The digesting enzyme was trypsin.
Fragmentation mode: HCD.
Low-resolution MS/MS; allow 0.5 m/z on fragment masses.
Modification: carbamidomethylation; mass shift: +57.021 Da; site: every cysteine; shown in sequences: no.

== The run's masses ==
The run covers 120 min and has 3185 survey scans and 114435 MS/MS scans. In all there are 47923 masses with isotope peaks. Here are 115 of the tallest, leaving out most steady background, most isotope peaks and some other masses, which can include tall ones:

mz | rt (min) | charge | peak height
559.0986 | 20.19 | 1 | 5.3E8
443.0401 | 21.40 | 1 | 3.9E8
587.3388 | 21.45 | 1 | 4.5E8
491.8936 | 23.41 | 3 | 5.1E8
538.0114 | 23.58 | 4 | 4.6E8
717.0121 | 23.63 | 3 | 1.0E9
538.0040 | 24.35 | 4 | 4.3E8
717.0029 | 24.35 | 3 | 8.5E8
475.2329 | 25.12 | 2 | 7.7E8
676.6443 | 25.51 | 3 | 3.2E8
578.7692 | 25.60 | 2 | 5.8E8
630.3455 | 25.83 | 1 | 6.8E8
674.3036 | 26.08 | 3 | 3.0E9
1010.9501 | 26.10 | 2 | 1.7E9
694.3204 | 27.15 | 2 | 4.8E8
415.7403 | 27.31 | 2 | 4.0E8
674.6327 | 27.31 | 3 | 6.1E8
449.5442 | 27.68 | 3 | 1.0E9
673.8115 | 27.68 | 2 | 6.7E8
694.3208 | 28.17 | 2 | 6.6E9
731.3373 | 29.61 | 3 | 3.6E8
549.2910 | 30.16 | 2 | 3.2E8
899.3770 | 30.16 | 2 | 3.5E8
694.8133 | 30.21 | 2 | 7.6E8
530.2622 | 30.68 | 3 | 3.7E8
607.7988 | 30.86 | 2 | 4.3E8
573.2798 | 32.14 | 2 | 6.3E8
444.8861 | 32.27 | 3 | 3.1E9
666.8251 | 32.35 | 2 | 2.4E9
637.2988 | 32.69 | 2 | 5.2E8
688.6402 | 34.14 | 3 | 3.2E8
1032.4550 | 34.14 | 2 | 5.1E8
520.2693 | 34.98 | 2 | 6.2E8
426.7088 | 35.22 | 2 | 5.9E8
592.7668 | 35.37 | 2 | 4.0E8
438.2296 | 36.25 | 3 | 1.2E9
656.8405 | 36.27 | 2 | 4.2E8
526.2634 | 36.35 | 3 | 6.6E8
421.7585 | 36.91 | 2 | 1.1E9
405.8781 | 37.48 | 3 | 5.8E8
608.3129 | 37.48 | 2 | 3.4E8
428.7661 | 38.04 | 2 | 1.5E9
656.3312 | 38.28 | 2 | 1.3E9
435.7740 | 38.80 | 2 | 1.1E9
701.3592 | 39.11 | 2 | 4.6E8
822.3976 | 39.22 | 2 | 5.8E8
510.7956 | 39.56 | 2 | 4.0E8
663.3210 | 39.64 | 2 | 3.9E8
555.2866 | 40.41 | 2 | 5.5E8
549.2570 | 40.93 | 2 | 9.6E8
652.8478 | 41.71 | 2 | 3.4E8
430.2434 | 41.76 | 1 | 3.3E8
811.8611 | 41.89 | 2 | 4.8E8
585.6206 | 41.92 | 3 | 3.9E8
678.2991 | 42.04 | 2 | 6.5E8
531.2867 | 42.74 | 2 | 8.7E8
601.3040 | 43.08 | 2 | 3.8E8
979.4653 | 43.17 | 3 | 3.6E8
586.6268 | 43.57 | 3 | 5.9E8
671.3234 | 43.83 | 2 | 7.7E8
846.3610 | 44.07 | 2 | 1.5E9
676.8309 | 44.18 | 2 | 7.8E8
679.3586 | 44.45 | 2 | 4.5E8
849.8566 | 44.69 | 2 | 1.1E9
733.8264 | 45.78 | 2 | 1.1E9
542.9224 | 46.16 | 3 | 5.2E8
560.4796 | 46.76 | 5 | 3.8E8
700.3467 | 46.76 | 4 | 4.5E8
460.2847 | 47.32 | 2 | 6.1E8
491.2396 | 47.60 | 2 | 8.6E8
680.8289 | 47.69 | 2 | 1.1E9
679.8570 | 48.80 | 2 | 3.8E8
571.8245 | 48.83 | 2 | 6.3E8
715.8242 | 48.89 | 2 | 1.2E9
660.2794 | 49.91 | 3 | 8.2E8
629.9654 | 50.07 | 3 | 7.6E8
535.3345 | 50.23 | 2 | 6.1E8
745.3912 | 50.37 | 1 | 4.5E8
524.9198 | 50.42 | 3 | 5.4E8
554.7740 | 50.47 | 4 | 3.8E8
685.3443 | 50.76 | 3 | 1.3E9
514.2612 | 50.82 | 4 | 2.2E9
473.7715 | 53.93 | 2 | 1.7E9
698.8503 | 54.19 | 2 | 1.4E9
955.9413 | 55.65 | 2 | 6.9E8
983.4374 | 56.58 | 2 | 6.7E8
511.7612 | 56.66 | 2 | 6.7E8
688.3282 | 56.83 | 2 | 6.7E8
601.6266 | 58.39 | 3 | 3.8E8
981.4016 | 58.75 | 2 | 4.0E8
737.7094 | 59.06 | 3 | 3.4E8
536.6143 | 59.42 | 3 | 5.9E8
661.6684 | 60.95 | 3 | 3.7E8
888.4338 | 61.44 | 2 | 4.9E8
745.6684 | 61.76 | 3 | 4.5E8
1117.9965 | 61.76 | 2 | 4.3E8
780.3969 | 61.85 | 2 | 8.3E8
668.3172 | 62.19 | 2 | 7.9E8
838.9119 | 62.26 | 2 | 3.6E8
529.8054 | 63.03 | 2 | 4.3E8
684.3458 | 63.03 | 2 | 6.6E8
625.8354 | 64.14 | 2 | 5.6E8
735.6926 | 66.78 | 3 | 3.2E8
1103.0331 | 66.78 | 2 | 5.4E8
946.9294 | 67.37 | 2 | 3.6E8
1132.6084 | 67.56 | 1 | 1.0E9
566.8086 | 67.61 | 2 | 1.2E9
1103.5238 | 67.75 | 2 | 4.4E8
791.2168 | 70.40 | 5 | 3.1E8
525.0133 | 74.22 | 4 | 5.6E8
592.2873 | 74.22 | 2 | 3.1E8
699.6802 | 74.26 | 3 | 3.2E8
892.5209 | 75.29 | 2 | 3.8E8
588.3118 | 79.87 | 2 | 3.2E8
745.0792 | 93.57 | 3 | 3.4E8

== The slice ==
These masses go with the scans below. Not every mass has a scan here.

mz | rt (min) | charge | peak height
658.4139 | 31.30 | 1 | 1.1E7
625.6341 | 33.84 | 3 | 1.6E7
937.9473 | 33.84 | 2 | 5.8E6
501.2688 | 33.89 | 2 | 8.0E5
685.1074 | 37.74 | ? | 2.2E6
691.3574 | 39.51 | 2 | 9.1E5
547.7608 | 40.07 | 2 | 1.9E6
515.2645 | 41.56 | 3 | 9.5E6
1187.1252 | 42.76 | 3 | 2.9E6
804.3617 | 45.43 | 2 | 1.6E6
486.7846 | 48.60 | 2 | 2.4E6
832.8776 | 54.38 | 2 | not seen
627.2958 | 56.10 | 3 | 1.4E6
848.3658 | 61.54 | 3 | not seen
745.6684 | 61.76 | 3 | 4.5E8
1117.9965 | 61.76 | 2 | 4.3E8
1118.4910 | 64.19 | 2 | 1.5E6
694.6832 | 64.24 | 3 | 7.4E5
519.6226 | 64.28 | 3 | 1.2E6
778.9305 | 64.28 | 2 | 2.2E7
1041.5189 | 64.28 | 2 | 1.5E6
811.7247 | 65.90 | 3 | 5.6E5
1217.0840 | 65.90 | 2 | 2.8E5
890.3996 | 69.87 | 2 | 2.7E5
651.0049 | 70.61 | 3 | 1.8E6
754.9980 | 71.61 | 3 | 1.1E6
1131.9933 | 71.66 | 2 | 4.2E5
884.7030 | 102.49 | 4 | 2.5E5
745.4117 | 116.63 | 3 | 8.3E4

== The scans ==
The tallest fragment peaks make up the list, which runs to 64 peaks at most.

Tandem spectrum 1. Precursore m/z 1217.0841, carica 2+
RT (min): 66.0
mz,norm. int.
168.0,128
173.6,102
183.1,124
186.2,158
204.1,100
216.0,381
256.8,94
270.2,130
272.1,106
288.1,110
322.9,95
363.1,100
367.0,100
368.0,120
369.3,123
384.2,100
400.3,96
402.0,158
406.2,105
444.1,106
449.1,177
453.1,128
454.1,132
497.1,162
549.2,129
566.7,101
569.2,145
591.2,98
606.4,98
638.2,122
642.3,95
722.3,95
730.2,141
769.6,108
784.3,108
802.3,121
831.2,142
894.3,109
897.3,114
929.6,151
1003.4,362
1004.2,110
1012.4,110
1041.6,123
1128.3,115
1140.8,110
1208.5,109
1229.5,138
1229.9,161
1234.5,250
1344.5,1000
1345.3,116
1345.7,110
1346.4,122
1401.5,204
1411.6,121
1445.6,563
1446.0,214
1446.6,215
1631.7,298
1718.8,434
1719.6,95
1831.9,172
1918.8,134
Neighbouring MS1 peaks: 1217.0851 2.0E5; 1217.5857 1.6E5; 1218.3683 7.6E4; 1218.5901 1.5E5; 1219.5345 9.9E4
Peak labels:
406.2,y3
569.2,y4
831.2,y6
1003.4,y8
1344.5,y11
1445.6,y12
1631.7,y14
1718.8,y15
1831.9,y16
1918.8,y17
216.0,b2
802.3,b8
1229.5,y10-H2O
384.2,b4-H2O
784.3,b8-H2O
1004.2,y8 M+1
1719.6,y15 M+1
Ranked matches: {"SQVSLSLSSVTPEDTAVYYCAR": "99%"}

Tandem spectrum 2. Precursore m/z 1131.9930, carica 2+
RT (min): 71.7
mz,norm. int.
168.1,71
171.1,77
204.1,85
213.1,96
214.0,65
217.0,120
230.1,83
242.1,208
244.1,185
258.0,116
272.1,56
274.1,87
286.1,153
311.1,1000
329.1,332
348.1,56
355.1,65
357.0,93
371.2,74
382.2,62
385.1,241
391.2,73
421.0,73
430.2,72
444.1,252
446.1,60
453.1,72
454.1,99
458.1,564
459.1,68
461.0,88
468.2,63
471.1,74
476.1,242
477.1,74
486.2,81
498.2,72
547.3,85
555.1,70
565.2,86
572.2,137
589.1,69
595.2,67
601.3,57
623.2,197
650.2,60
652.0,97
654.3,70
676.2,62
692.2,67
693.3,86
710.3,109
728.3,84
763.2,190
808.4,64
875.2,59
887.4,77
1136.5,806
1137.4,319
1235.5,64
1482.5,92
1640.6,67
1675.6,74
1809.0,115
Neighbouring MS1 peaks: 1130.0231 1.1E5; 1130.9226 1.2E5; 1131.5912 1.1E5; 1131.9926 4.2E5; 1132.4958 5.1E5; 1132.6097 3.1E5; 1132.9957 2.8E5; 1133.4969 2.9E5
Peak labels:
244.1,y2
391.2,y3
565.2,y5
693.3,y6
808.4,y7
1136.5,y10
1235.5,y11
1482.5,y13
1640.6,y15
171.1,b2
242.1,b3
329.1,b4
476.1,b5
623.2,b6
710.3,b7
547.3,y5-H2O
676.2,y6-NH3
311.1,b4-H2O
458.1,b5-H2O
692.2,b7-H2O
763.2,b8-H2O
595.2,a6
477.1,b5 M+1
1137.4,y10 M+1
Ranked matches: {"(+27.99)-AAASFFSASCVPCADQSSFPK": "90%"}

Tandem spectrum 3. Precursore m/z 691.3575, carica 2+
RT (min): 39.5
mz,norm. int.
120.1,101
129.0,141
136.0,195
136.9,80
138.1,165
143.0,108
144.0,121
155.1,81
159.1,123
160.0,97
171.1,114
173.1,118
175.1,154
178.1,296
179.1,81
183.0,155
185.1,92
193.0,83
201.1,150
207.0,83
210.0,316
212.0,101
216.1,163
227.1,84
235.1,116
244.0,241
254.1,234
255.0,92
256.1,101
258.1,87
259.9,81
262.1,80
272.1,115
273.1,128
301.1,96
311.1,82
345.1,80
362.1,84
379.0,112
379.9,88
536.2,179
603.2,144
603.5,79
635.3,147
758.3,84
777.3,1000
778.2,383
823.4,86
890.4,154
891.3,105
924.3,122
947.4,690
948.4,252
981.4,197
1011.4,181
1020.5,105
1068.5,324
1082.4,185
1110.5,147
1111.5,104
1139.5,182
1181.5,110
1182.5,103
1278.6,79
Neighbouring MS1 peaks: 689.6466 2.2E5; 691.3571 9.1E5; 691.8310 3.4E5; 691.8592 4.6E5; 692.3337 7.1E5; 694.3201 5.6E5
Peak labels:
175.1,y1
603.2,y7
777.3,y9
890.4,y10
947.4,y11
1110.5,y12
1181.5,y13
201.1,b2
272.1,b3
183.0,b2-H2O
254.1,b3-H2O
173.1,a2
244.0,a3
136.0,Y immonium
778.2,y9 M+1
891.3,y10 M+1
948.4,y11 M+1
1111.5,y12 M+1
1182.5,y13 M+1
Ranked matches: {"LSAYGISSGSGAVGR": "99%"}

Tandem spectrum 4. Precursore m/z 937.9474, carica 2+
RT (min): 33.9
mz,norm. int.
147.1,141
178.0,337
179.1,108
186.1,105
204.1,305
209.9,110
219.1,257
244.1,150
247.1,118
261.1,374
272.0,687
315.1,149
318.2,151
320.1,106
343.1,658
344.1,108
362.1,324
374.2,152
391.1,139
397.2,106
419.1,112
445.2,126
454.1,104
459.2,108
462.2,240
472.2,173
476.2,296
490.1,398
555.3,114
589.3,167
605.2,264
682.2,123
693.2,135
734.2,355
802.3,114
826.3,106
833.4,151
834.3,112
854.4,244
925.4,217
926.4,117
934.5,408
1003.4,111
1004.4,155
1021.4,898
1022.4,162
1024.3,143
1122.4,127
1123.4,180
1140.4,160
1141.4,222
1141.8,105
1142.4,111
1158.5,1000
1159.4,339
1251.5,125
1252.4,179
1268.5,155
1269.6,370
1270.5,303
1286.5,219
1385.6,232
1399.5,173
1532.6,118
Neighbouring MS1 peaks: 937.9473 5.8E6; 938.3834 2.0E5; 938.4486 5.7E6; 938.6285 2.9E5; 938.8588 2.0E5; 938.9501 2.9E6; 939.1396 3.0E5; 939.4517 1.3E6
Peak labels:
147.1,y1
204.1,y2
261.1,y3
362.1,y4
476.2,y5
605.2,y6
734.2,y7
833.4,y8
934.5,y9
1021.4,y10
1158.5,y11
1286.5,y12
1385.6,y13
693.2,y13^2
1532.6,y14
802.3,y15^2
272.0,b3
343.1,b4
490.1,b5
589.3,b6
854.4,b8
1399.5,b13
186.1,y2-H2O
1003.4,y10-H2O
1004.4,y10-NH3
1140.4,y11-H2O
1268.5,y12-H2O
472.2,b5-H2O
1024.3,b10-H2O
1123.4,b11-H2O
1252.4,b12-H2O
315.1,a4
462.2,a5
826.3,a8
244.1,a3 or y3-NH3
1141.4,b11 or y11-NH3
1022.4,y10 M+1
1159.4,y11 M+1
Ranked matches: {"GDVAFVQHSTVEENTGGK": "99%"}

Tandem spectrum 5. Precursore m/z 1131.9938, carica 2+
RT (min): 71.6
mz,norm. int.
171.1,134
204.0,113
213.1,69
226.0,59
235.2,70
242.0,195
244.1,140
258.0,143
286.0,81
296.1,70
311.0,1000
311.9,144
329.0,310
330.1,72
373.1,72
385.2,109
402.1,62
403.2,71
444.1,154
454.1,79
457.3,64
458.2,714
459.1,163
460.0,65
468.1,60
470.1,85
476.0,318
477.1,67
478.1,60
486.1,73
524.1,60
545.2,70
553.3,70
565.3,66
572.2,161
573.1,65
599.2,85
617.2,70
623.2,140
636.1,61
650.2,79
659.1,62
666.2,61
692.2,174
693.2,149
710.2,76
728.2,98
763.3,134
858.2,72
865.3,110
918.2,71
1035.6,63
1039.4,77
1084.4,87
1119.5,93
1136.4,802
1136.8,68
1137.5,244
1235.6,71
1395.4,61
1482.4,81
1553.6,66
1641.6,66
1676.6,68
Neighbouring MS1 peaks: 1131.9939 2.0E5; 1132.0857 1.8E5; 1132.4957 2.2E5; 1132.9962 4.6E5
The same precursor as scan 2 and at about the same time. The peaks in common include that scan's b5, b6, b7, y2, y5, y10, y11 and y13.
Peak labels:
244.1,y2
565.3,y5
1039.4,y9
1136.4,y10
1235.6,y11
1395.4,y12
1482.4,y13
1553.6,y14
171.1,b2
242.0,b3
329.0,b4
476.0,b5
623.2,b6
710.2,b7
226.0,y2-H2O
373.1,y3-H2O
1119.5,y10-NH3
311.0,b4-H2O
458.2,b5-H2O
692.2,b7-H2O
763.3,b8-H2O
459.1,b5-H2O M+1
477.1,b5 M+1
Ranked matches: {"(+27.99)-AAASFFSASCVPCADQSSFPK": "90%"}

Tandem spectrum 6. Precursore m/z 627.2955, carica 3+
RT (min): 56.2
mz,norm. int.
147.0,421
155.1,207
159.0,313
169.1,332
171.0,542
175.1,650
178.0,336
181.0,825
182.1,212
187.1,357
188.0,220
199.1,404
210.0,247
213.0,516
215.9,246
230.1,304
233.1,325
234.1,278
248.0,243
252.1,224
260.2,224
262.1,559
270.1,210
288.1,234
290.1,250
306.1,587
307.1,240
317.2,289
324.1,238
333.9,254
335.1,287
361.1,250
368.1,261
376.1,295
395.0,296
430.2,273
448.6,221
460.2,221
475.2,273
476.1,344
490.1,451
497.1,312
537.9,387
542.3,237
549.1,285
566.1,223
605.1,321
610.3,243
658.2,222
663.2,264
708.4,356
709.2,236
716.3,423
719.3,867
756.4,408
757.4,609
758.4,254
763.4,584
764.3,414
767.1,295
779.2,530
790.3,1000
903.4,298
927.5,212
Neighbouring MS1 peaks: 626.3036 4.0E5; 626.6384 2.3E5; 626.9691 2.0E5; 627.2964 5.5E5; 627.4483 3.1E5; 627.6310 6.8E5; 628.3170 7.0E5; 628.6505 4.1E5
Peak labels: none made
Ranked matches: not identified

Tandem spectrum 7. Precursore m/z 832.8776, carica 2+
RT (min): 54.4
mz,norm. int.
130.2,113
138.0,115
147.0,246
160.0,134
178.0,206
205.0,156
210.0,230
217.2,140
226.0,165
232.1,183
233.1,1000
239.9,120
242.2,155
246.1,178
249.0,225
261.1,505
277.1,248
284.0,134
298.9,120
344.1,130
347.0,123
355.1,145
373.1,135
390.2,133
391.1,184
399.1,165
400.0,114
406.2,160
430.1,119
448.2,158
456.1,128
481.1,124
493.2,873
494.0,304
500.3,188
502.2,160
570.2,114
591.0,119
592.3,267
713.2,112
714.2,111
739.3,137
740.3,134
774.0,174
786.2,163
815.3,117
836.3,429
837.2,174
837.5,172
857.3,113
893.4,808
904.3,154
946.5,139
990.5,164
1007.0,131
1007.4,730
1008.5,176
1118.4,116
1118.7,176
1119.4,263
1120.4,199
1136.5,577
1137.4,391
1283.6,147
Peak labels: none made
Ranked matches: not identified

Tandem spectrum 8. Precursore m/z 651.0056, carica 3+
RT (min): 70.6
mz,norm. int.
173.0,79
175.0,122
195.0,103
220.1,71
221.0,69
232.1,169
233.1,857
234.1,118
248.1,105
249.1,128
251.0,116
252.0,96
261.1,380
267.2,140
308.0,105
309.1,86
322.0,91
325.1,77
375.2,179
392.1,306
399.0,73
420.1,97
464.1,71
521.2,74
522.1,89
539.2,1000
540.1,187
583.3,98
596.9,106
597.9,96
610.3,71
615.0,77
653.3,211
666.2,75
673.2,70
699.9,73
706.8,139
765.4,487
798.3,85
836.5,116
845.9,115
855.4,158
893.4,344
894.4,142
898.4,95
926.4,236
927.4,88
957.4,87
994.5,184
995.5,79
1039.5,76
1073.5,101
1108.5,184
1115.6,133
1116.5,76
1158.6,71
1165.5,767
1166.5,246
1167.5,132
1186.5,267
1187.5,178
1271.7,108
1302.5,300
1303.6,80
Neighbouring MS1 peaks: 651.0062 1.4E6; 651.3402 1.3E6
Peak labels:
175.0,y1
232.1,y2
392.1,y3
539.2,y4
765.4,y6
836.5,y7
893.4,y8
994.5,y9
1108.5,y10
1165.5,y11
583.3,y11^2
1302.5,y12
845.9,y15^2
261.1,b2
957.4,b8
1115.6,b10
1186.5,b11
375.2,y3-NH3
522.1,y4-NH3
233.1,a2
1158.6,a11
706.8,b13^2 or y13-H2O^2
540.1,y4 M+1
894.4,y8 M+1
995.5,y9 M+1
1116.5,b10 M+1
1166.5,y11 M+1
1187.5,b11 M+1
1303.6,y12 M+1
Ranked matches: {"LFFIQHGNTGAILFCGR": "99%"}

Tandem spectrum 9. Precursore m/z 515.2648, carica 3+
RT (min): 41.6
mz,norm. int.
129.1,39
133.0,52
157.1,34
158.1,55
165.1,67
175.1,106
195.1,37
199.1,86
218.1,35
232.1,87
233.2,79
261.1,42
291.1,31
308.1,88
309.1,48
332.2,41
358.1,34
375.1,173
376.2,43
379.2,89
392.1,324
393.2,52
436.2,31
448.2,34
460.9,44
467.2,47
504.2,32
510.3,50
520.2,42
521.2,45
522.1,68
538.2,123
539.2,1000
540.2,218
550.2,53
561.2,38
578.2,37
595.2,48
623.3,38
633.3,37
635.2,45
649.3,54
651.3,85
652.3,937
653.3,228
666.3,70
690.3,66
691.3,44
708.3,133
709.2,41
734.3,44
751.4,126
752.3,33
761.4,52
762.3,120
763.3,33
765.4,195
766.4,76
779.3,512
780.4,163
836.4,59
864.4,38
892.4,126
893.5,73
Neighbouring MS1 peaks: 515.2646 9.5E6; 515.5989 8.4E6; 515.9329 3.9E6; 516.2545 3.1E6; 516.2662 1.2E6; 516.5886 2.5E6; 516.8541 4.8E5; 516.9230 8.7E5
Compared with scan 8, the neutral mass is about 407.22 Da lighter. Shared peaks include scan 8's y1, y2, y3, y4, y6 and y7. Shifted by that mass: that scan's b8 to 550.2 (b5 here), b10 to 708.3 (b7 here), b11 to 779.3 (b8 here).
Peak labels:
175.1,y1
232.1,y2
392.1,y3
539.2,y4
652.3,y5
765.4,y6
836.4,y7
379.2,b3
436.2,b4
550.2,b5
651.3,b6
708.3,b7
779.3,b8
892.4,b9
157.1,y1-H2O
158.1,y1-NH3
375.1,y3-NH3
635.2,y5-NH3
633.3,b6-H2O
690.3,b7-H2O
761.4,b8-H2O
762.3,b8-NH3
751.4,a8
376.2,y3-NH3 M+1
393.2,y3 M+1
540.2,y4 M+1
653.3,y5 M+1
709.2,b7 M+1
763.3,b8-NH3 M+1
766.4,y6 M+1
780.4,b8 M+1
Ranked matches: {"IQHGNTGAILFCGR": "99%"}

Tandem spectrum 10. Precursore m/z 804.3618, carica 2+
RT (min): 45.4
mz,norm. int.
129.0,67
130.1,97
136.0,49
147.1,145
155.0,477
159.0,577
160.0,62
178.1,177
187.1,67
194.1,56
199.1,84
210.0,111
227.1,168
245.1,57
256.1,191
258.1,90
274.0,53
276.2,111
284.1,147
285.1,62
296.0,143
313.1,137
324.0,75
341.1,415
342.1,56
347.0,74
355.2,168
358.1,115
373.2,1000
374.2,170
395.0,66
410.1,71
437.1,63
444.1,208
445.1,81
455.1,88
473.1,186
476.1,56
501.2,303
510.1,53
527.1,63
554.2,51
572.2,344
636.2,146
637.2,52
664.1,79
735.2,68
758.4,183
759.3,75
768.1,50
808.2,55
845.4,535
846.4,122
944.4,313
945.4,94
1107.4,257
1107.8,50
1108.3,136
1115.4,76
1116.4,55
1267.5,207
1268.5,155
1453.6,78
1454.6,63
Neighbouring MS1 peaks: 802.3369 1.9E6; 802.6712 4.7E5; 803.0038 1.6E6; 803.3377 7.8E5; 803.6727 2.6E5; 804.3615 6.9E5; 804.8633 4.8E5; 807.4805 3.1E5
Peak labels:
147.1,y1
276.2,y2
373.2,y3
444.1,y4
501.2,y5
572.2,y6
758.4,y8
845.4,y9
944.4,y10
1267.5,y12
1453.6,y13
155.0,b2
341.1,b3
664.1,b5
129.0,y1-H2O
130.1,y1-NH3
258.1,y2-H2O
355.2,y3-H2O
324.0,b3-NH3
313.1,a3
473.1,a4
636.2,a5
735.2,a6
1107.4,b10 or y11
136.0,Y immonium
159.0,W immonium
374.2,y3 M+1
445.1,y4 M+1
759.3,y8 M+1
846.4,y9 M+1
945.4,y10 M+1
1268.5,y12 M+1
1454.6,y13 M+1
Ranked matches: {"GPWCYVSGEAGAPEK": "99%"}

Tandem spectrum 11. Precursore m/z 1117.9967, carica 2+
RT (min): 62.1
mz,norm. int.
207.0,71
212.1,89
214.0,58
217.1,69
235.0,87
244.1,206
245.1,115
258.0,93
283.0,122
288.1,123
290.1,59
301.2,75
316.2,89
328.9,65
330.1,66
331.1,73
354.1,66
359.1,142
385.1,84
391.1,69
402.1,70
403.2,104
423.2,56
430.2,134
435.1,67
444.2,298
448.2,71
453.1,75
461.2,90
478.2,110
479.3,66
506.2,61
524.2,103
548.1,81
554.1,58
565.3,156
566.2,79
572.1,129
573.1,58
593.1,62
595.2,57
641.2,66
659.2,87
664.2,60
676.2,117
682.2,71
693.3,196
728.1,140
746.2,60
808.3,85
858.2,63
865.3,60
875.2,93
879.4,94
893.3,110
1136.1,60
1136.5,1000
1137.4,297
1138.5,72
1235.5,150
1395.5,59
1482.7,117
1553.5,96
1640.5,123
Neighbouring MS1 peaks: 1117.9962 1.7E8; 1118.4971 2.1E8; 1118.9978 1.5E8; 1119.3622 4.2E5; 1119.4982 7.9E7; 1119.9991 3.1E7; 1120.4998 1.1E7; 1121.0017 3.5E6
Compared with scan 2, this peptide measures about 27.99 Da lighter. Recurring here: scan 2's y3, y5, y6, y7, y10, y11, y13 and y15. Shifted by that mass: scan 2's b3 to 214.0, b4 to 301.2, b5 to 448.2, b6 to 595.2, b7 to 682.2.
Peak labels:
244.1,y2
391.1,y3
478.2,y4
565.3,y5
693.3,y6
808.3,y7
879.4,y8
1136.5,y10
1235.5,y11
1395.5,y12
1482.7,y13
1553.5,y14
1640.5,y15
214.0,b3
301.2,b4
448.2,b5
595.2,b6
682.2,b7
461.2,y4-NH3
548.1,y5-NH3
676.2,y6-NH3
283.0,b4-H2O
430.2,b5-H2O
664.2,b7-H2O
1137.4,y10 M+1
Ranked matches: {"AAASFFSASCVPCADQSSFPK": "99%"}

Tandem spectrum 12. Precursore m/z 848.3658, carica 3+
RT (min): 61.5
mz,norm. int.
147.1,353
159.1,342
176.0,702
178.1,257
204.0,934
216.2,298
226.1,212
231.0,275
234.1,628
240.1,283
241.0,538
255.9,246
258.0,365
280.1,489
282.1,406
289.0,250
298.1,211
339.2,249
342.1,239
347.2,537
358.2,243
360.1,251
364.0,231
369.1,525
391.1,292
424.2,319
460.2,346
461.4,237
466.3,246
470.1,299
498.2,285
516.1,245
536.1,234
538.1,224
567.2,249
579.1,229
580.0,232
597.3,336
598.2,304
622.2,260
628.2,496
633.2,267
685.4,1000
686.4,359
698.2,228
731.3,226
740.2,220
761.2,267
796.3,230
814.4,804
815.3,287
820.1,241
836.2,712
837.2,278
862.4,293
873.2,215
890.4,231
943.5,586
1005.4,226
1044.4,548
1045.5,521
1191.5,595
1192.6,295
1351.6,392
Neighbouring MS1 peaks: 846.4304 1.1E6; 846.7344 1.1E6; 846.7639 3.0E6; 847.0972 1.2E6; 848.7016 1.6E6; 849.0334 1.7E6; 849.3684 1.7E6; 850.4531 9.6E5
Peak labels:
147.1,y1
234.1,y2
347.2,y3
460.2,y4
628.2,y6
685.4,y7
814.4,y8
943.5,y9
1044.4,y10
1191.5,y11
1351.6,y12
204.0,b1
364.0,b2
579.1,b4
836.2,b6
216.2,y2-H2O
796.3,y8-H2O
176.0,a1
686.4,y7 M+1
815.3,y8 M+1
837.2,b6 M+1
1192.6,y11 M+1
Ranked matches: {"(+43.01)-CCQSQEQEVCFTEEGPALISK": "90%"}

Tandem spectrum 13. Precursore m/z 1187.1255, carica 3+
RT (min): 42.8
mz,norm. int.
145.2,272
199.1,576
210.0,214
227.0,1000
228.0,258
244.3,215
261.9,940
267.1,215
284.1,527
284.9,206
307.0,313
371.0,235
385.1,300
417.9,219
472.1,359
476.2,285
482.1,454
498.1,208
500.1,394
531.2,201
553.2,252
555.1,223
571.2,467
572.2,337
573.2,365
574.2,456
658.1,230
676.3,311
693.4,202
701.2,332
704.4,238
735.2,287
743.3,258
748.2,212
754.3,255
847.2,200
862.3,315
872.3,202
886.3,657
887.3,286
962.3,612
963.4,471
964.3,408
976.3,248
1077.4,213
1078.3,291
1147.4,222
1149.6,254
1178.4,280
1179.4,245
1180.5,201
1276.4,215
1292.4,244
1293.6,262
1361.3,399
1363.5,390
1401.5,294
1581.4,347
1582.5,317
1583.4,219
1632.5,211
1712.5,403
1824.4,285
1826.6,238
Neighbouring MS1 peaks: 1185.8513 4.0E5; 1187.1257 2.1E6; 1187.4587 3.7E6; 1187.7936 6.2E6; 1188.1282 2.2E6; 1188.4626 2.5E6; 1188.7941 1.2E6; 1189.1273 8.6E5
Peak labels:
307.0,y2
573.2,y4
701.2,y5
962.3,y7
482.1,y7^2
1077.4,y8
1178.4,y9
1292.4,y10
1581.4,y12
261.9,b2
574.2,b11^2
754.3,b14^2
555.1,y4-H2O
1147.4,b11 or y18-H2O^2
963.4,y7 M+1
1179.4,y9 M+1
1582.5,y12 M+1
Ranked matches: {"TCPEGSEASLDTCVDINECENTDTCQHECK": "90%"}

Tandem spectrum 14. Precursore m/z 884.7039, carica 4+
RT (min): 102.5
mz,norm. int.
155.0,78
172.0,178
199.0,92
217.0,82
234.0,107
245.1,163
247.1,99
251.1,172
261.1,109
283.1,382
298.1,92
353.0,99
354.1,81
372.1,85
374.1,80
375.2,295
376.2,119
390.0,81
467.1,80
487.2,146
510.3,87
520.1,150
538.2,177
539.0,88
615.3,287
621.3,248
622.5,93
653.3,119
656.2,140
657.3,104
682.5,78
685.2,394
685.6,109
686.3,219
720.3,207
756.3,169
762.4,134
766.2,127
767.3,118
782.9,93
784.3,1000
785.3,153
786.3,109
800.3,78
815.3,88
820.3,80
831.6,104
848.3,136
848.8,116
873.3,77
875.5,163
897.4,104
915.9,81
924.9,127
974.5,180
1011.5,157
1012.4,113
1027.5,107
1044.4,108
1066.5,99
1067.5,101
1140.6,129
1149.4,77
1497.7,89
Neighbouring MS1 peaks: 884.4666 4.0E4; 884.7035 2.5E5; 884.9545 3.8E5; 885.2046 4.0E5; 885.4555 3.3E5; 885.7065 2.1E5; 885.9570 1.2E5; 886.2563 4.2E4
Peak labels:
261.1,y2
375.2,y3
621.3,y5
720.3,y6
848.3,y7
1011.5,y8
1140.6,y9
251.1,b2
467.1,b4
538.2,b5
685.2,b6
784.3,b7
1066.5,b10
520.1,b5-H2O
234.0,b4^2 or b2-NH3
785.3,b7 M+1
1012.4,y8 M+1
Ranked matches: {"LHTDAFVPGQPFELQFLVLENEYQVFVNNK": "90%"}

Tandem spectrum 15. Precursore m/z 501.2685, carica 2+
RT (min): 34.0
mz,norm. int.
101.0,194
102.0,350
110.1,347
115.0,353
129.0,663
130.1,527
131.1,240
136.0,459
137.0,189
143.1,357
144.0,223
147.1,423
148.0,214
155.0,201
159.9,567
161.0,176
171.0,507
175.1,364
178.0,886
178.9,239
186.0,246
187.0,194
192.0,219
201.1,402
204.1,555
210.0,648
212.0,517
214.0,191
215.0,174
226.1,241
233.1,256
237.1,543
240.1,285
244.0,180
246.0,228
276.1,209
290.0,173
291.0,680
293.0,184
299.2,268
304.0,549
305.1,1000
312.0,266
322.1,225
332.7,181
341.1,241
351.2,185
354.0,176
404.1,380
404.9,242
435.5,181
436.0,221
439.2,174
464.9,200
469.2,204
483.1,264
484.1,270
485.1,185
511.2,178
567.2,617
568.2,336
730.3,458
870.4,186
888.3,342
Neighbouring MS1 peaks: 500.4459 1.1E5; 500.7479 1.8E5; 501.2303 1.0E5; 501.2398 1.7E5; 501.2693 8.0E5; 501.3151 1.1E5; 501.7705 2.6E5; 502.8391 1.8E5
Peak labels:
147.1,y1
204.1,y2
305.1,y3
404.1,y4
567.2,y5
730.3,y6
888.3,y8
171.0,b2
129.0,y1-H2O
186.0,y2-H2O
870.4,y8-H2O
143.1,a2
244.0,a3
136.0,Y immonium
Ranked matches: {"LGTYYVTGK": "99%"}

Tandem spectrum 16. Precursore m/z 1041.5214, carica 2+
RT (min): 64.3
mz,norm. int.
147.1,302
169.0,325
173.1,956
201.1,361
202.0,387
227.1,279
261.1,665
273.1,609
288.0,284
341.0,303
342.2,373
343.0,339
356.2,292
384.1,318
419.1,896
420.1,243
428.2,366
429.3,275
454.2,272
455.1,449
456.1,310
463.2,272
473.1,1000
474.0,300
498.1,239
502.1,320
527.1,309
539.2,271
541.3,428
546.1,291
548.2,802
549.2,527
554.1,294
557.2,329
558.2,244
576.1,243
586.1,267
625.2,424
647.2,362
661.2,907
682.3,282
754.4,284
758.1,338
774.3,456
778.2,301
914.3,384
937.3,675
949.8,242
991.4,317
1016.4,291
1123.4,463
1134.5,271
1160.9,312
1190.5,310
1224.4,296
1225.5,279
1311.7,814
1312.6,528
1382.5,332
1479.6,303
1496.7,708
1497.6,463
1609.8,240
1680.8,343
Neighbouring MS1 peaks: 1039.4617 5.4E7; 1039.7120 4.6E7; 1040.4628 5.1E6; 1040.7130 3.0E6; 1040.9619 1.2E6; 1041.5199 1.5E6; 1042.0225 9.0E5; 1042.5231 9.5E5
Peak labels:
147.1,y1
261.1,y2
419.1,y4
548.2,y5
661.2,y6
774.3,y7
937.3,y8
1123.4,y10
1224.4,y11
1311.7,y12
1382.5,y13
1496.7,y14
1609.8,y15
1680.8,y16
201.1,b2
288.0,b3
473.1,b5
586.1,b6
1016.4,b11
384.1,b4-H2O
455.1,b5-H2O
682.3,b7-H2O
754.4,b8-NH3
173.1,a2
420.1,y4 M+1
474.0,b5 M+1
1225.5,y11 M+1
1312.6,y12 M+1
1497.6,y14 M+1
Ranked matches: {"SLSNAINASTGEYLLESANK": "99%"}

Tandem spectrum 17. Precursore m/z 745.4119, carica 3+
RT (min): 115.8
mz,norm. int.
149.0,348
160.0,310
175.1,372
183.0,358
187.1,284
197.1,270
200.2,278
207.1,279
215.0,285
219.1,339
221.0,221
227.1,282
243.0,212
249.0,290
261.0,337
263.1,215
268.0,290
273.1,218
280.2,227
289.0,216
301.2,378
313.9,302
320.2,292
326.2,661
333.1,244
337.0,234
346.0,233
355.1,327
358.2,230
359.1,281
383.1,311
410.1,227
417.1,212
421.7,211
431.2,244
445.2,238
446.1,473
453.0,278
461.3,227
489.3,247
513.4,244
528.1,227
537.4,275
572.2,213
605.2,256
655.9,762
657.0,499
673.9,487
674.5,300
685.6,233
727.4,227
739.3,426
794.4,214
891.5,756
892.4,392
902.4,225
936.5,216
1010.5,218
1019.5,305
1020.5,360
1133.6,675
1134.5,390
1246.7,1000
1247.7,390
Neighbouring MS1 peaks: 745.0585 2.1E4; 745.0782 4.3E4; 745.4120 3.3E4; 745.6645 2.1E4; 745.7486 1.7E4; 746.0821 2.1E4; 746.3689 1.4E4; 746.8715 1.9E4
Peak labels: none made
Ranked matches: none found

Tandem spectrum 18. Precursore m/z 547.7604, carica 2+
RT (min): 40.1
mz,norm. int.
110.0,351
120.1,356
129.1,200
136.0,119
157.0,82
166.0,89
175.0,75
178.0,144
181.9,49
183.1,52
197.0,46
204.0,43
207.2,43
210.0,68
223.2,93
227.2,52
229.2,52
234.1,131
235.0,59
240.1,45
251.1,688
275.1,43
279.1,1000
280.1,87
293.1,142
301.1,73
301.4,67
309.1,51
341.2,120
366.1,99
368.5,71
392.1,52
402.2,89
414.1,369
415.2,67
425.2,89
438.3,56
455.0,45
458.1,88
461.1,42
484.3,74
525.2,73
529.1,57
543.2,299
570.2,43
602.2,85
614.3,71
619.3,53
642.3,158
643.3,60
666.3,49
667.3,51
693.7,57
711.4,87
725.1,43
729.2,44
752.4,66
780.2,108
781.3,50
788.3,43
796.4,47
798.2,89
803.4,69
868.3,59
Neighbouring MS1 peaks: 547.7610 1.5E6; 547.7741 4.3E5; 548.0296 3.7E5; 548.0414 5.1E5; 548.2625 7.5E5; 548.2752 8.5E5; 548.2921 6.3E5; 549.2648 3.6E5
Peak labels:
181.9,y1
279.1,y2
366.1,y3
251.1,b2
414.1,b3
543.2,b4
642.3,b5
729.2,b6
525.2,b4-H2O
711.4,b6-H2O
798.2,b7-H2O
223.2,a2
614.3,a5
788.3,a7
110.0,H immonium
136.0,Y immonium
415.2,b3 M+1
643.3,b5 M+1
Ranked matches: {"LHYEVSSPY": "99%"}

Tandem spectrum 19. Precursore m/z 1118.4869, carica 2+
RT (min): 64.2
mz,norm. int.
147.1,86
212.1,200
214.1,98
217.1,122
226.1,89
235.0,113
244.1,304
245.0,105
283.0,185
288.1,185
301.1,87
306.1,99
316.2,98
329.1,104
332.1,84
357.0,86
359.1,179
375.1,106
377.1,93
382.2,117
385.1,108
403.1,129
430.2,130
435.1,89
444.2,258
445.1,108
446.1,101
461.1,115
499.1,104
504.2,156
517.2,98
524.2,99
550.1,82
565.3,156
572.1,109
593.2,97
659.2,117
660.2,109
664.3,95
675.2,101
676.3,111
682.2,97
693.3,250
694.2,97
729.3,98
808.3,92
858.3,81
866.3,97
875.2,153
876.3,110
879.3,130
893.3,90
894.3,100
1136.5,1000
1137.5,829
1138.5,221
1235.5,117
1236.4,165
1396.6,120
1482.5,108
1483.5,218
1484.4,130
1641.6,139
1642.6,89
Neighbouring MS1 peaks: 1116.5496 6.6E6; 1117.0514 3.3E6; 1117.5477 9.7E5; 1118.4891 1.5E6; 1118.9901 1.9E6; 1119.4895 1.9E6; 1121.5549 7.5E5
Peak labels: none made
Ranked matches: unassigned

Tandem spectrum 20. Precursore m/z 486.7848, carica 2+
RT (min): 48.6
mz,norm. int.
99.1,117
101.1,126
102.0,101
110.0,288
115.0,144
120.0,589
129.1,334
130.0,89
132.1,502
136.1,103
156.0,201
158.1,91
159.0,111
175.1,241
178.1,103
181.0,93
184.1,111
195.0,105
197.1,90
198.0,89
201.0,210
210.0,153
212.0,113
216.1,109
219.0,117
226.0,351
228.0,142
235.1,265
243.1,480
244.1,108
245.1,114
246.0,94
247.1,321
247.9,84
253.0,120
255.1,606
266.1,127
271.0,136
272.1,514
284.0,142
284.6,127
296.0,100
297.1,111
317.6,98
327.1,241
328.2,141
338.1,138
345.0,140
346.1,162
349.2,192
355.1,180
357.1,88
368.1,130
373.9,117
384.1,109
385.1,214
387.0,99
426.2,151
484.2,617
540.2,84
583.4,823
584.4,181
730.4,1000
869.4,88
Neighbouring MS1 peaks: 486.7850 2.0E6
Peak labels:
175.1,y1
272.1,y2
385.1,y3
484.2,y4
583.4,y5
730.4,y6
243.1,b2
158.1,y1-NH3
255.1,y2-NH3
368.1,y3-NH3
226.0,b2-NH3
120.0,F immonium
584.4,y5 M+1
Ranked matches: {"NQFVVIPR": "99%"}

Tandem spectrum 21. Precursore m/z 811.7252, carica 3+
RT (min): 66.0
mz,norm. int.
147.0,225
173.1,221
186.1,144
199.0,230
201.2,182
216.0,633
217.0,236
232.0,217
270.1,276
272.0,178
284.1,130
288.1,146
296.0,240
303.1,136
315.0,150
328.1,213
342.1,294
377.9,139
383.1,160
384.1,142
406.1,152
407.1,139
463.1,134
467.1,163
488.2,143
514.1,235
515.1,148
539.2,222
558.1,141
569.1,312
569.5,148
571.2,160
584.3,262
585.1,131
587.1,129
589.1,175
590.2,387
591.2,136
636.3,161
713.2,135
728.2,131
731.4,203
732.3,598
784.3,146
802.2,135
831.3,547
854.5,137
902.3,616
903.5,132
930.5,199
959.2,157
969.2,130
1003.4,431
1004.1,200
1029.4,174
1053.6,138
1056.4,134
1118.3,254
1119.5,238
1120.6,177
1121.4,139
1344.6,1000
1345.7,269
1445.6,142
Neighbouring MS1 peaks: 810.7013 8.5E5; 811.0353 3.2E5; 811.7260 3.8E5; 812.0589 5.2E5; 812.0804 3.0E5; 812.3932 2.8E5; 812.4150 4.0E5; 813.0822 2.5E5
The same neutral mass as scan 1, in a different charge state and at about the same time. Shared peaks include scan 1's b2, y3, y4, y6, y8, y11 and y12.
Peak labels:
406.1,y3
569.1,y4
732.3,y5
831.3,y6
902.3,y7
1003.4,y8
1118.3,y9
1344.6,y11
1445.6,y12
216.0,b2
315.0,b3
199.0,b2-NH3
584.3,b6-H2O
784.3,b8-H2O
802.2,b8 or b16^2
903.5,y7 M+1
1345.7,y11 M+1
Ranked matches: {"SQVSLSLSSVTPEDTAVYYCAR": "99%"}

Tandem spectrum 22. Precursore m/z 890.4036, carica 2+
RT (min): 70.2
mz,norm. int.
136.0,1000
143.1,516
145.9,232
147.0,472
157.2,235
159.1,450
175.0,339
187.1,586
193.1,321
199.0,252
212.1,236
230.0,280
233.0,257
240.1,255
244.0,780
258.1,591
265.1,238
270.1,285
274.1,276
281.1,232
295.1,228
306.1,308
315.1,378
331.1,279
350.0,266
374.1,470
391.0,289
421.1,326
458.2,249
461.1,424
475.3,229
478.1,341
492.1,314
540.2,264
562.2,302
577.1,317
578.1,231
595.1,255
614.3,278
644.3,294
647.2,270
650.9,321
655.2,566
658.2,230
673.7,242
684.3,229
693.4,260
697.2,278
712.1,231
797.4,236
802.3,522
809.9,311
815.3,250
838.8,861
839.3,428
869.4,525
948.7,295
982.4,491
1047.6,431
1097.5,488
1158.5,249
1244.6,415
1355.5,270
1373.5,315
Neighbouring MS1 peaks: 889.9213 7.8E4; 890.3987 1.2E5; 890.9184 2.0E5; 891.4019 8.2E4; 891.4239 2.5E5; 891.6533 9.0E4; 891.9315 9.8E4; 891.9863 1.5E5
Peak labels:
147.0,y1
374.1,y3
461.1,y4
562.2,y5
869.4,y7
982.4,y8
1097.5,y9
1244.6,y10
1373.5,y11
797.4,y13^2
187.1,b2
244.0,b3
540.2,y9-H2O^2
1355.5,y11-H2O
159.1,a2
655.2,a6
136.0,Y immonium
Ranked matches: {"DAGYEFDICFTSVQK": "90%"}

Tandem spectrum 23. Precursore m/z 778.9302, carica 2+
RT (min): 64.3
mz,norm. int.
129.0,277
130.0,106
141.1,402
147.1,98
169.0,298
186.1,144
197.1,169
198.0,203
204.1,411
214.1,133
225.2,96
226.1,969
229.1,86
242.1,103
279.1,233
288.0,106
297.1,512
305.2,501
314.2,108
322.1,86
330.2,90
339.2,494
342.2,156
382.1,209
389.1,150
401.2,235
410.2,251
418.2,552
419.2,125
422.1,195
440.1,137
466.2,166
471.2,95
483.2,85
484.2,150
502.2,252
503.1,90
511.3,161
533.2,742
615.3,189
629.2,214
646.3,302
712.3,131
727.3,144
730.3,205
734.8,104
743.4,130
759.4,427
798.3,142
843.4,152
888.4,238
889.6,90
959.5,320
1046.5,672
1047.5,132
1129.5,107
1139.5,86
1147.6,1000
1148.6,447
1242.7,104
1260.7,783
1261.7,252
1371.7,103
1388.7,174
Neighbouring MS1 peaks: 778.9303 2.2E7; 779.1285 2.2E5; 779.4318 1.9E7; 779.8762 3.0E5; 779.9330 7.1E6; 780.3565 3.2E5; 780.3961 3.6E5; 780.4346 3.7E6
Peak labels:
147.1,y1
204.1,y2
305.2,y3
418.2,y4
533.2,y5
646.3,y6
759.4,y7
888.4,y8
959.5,y9
1046.5,y10
1147.6,y11
1260.7,y12
1388.7,y13
743.4,y14^2
169.0,b2
297.1,b3
410.2,b4
511.3,b5
798.3,b8
1139.5,b11
129.0,y1-H2O
186.1,y2-H2O
288.0,y3-NH3
401.2,y4-NH3
629.2,y6-NH3
1129.5,y11-H2O
1242.7,y12-H2O
1371.7,y13-NH3
279.1,b3-H2O
141.1,a2
382.1,a4
483.2,a5
419.2,y4 M+1
1047.5,y10 M+1
1148.6,y11 M+1
1261.7,y12 M+1
Ranked matches: {"APQLTSAELIDLTGK": "99%"}

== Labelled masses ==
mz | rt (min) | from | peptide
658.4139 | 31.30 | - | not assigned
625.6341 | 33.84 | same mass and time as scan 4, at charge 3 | GDVAFVQHSTVEENTGGK
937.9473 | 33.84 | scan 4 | GDVAFVQHSTVEENTGGK
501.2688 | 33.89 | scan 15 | LGTYYVTGK
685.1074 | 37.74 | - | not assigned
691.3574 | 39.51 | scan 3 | LSAYGISSGSGAVGR
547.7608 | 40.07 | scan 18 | LHYEVSSPY
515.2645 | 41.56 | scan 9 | IQHGNTGAILFCGR
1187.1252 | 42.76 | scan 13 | TCPEGSEASLDTCVDINECENTDTCQHECK
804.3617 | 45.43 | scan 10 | GPWCYVSGEAGAPEK
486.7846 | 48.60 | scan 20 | NQFVVIPR
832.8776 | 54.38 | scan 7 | not assigned
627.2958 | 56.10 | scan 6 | not assigned
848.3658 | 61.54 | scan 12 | (+43.01)-CCQSQEQEVCFTEEGPALISK
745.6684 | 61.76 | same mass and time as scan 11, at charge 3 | AAASFFSASCVPCADQSSFPK
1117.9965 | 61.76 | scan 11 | AAASFFSASCVPCADQSSFPK
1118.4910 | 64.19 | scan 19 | not assigned
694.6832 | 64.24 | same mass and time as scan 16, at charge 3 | SLSNAINASTGEYLLESANK
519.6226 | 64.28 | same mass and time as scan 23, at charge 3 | APQLTSAELIDLTGK
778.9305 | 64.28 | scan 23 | APQLTSAELIDLTGK
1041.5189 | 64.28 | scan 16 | SLSNAINASTGEYLLESANK
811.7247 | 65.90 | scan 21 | SQVSLSLSSVTPEDTAVYYCAR
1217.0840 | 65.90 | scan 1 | SQVSLSLSSVTPEDTAVYYCAR
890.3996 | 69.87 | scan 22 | DAGYEFDICFTSVQK
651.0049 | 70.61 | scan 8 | LFFIQHGNTGAILFCGR
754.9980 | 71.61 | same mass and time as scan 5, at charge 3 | (+27.99)-AAASFFSASCVPCADQSSFPK
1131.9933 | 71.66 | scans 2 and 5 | (+27.99)-AAASFFSASCVPCADQSSFPK
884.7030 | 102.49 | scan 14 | LHTDAFVPGQPFELQFLVLENEYQVFVNNK
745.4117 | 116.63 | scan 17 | not assigned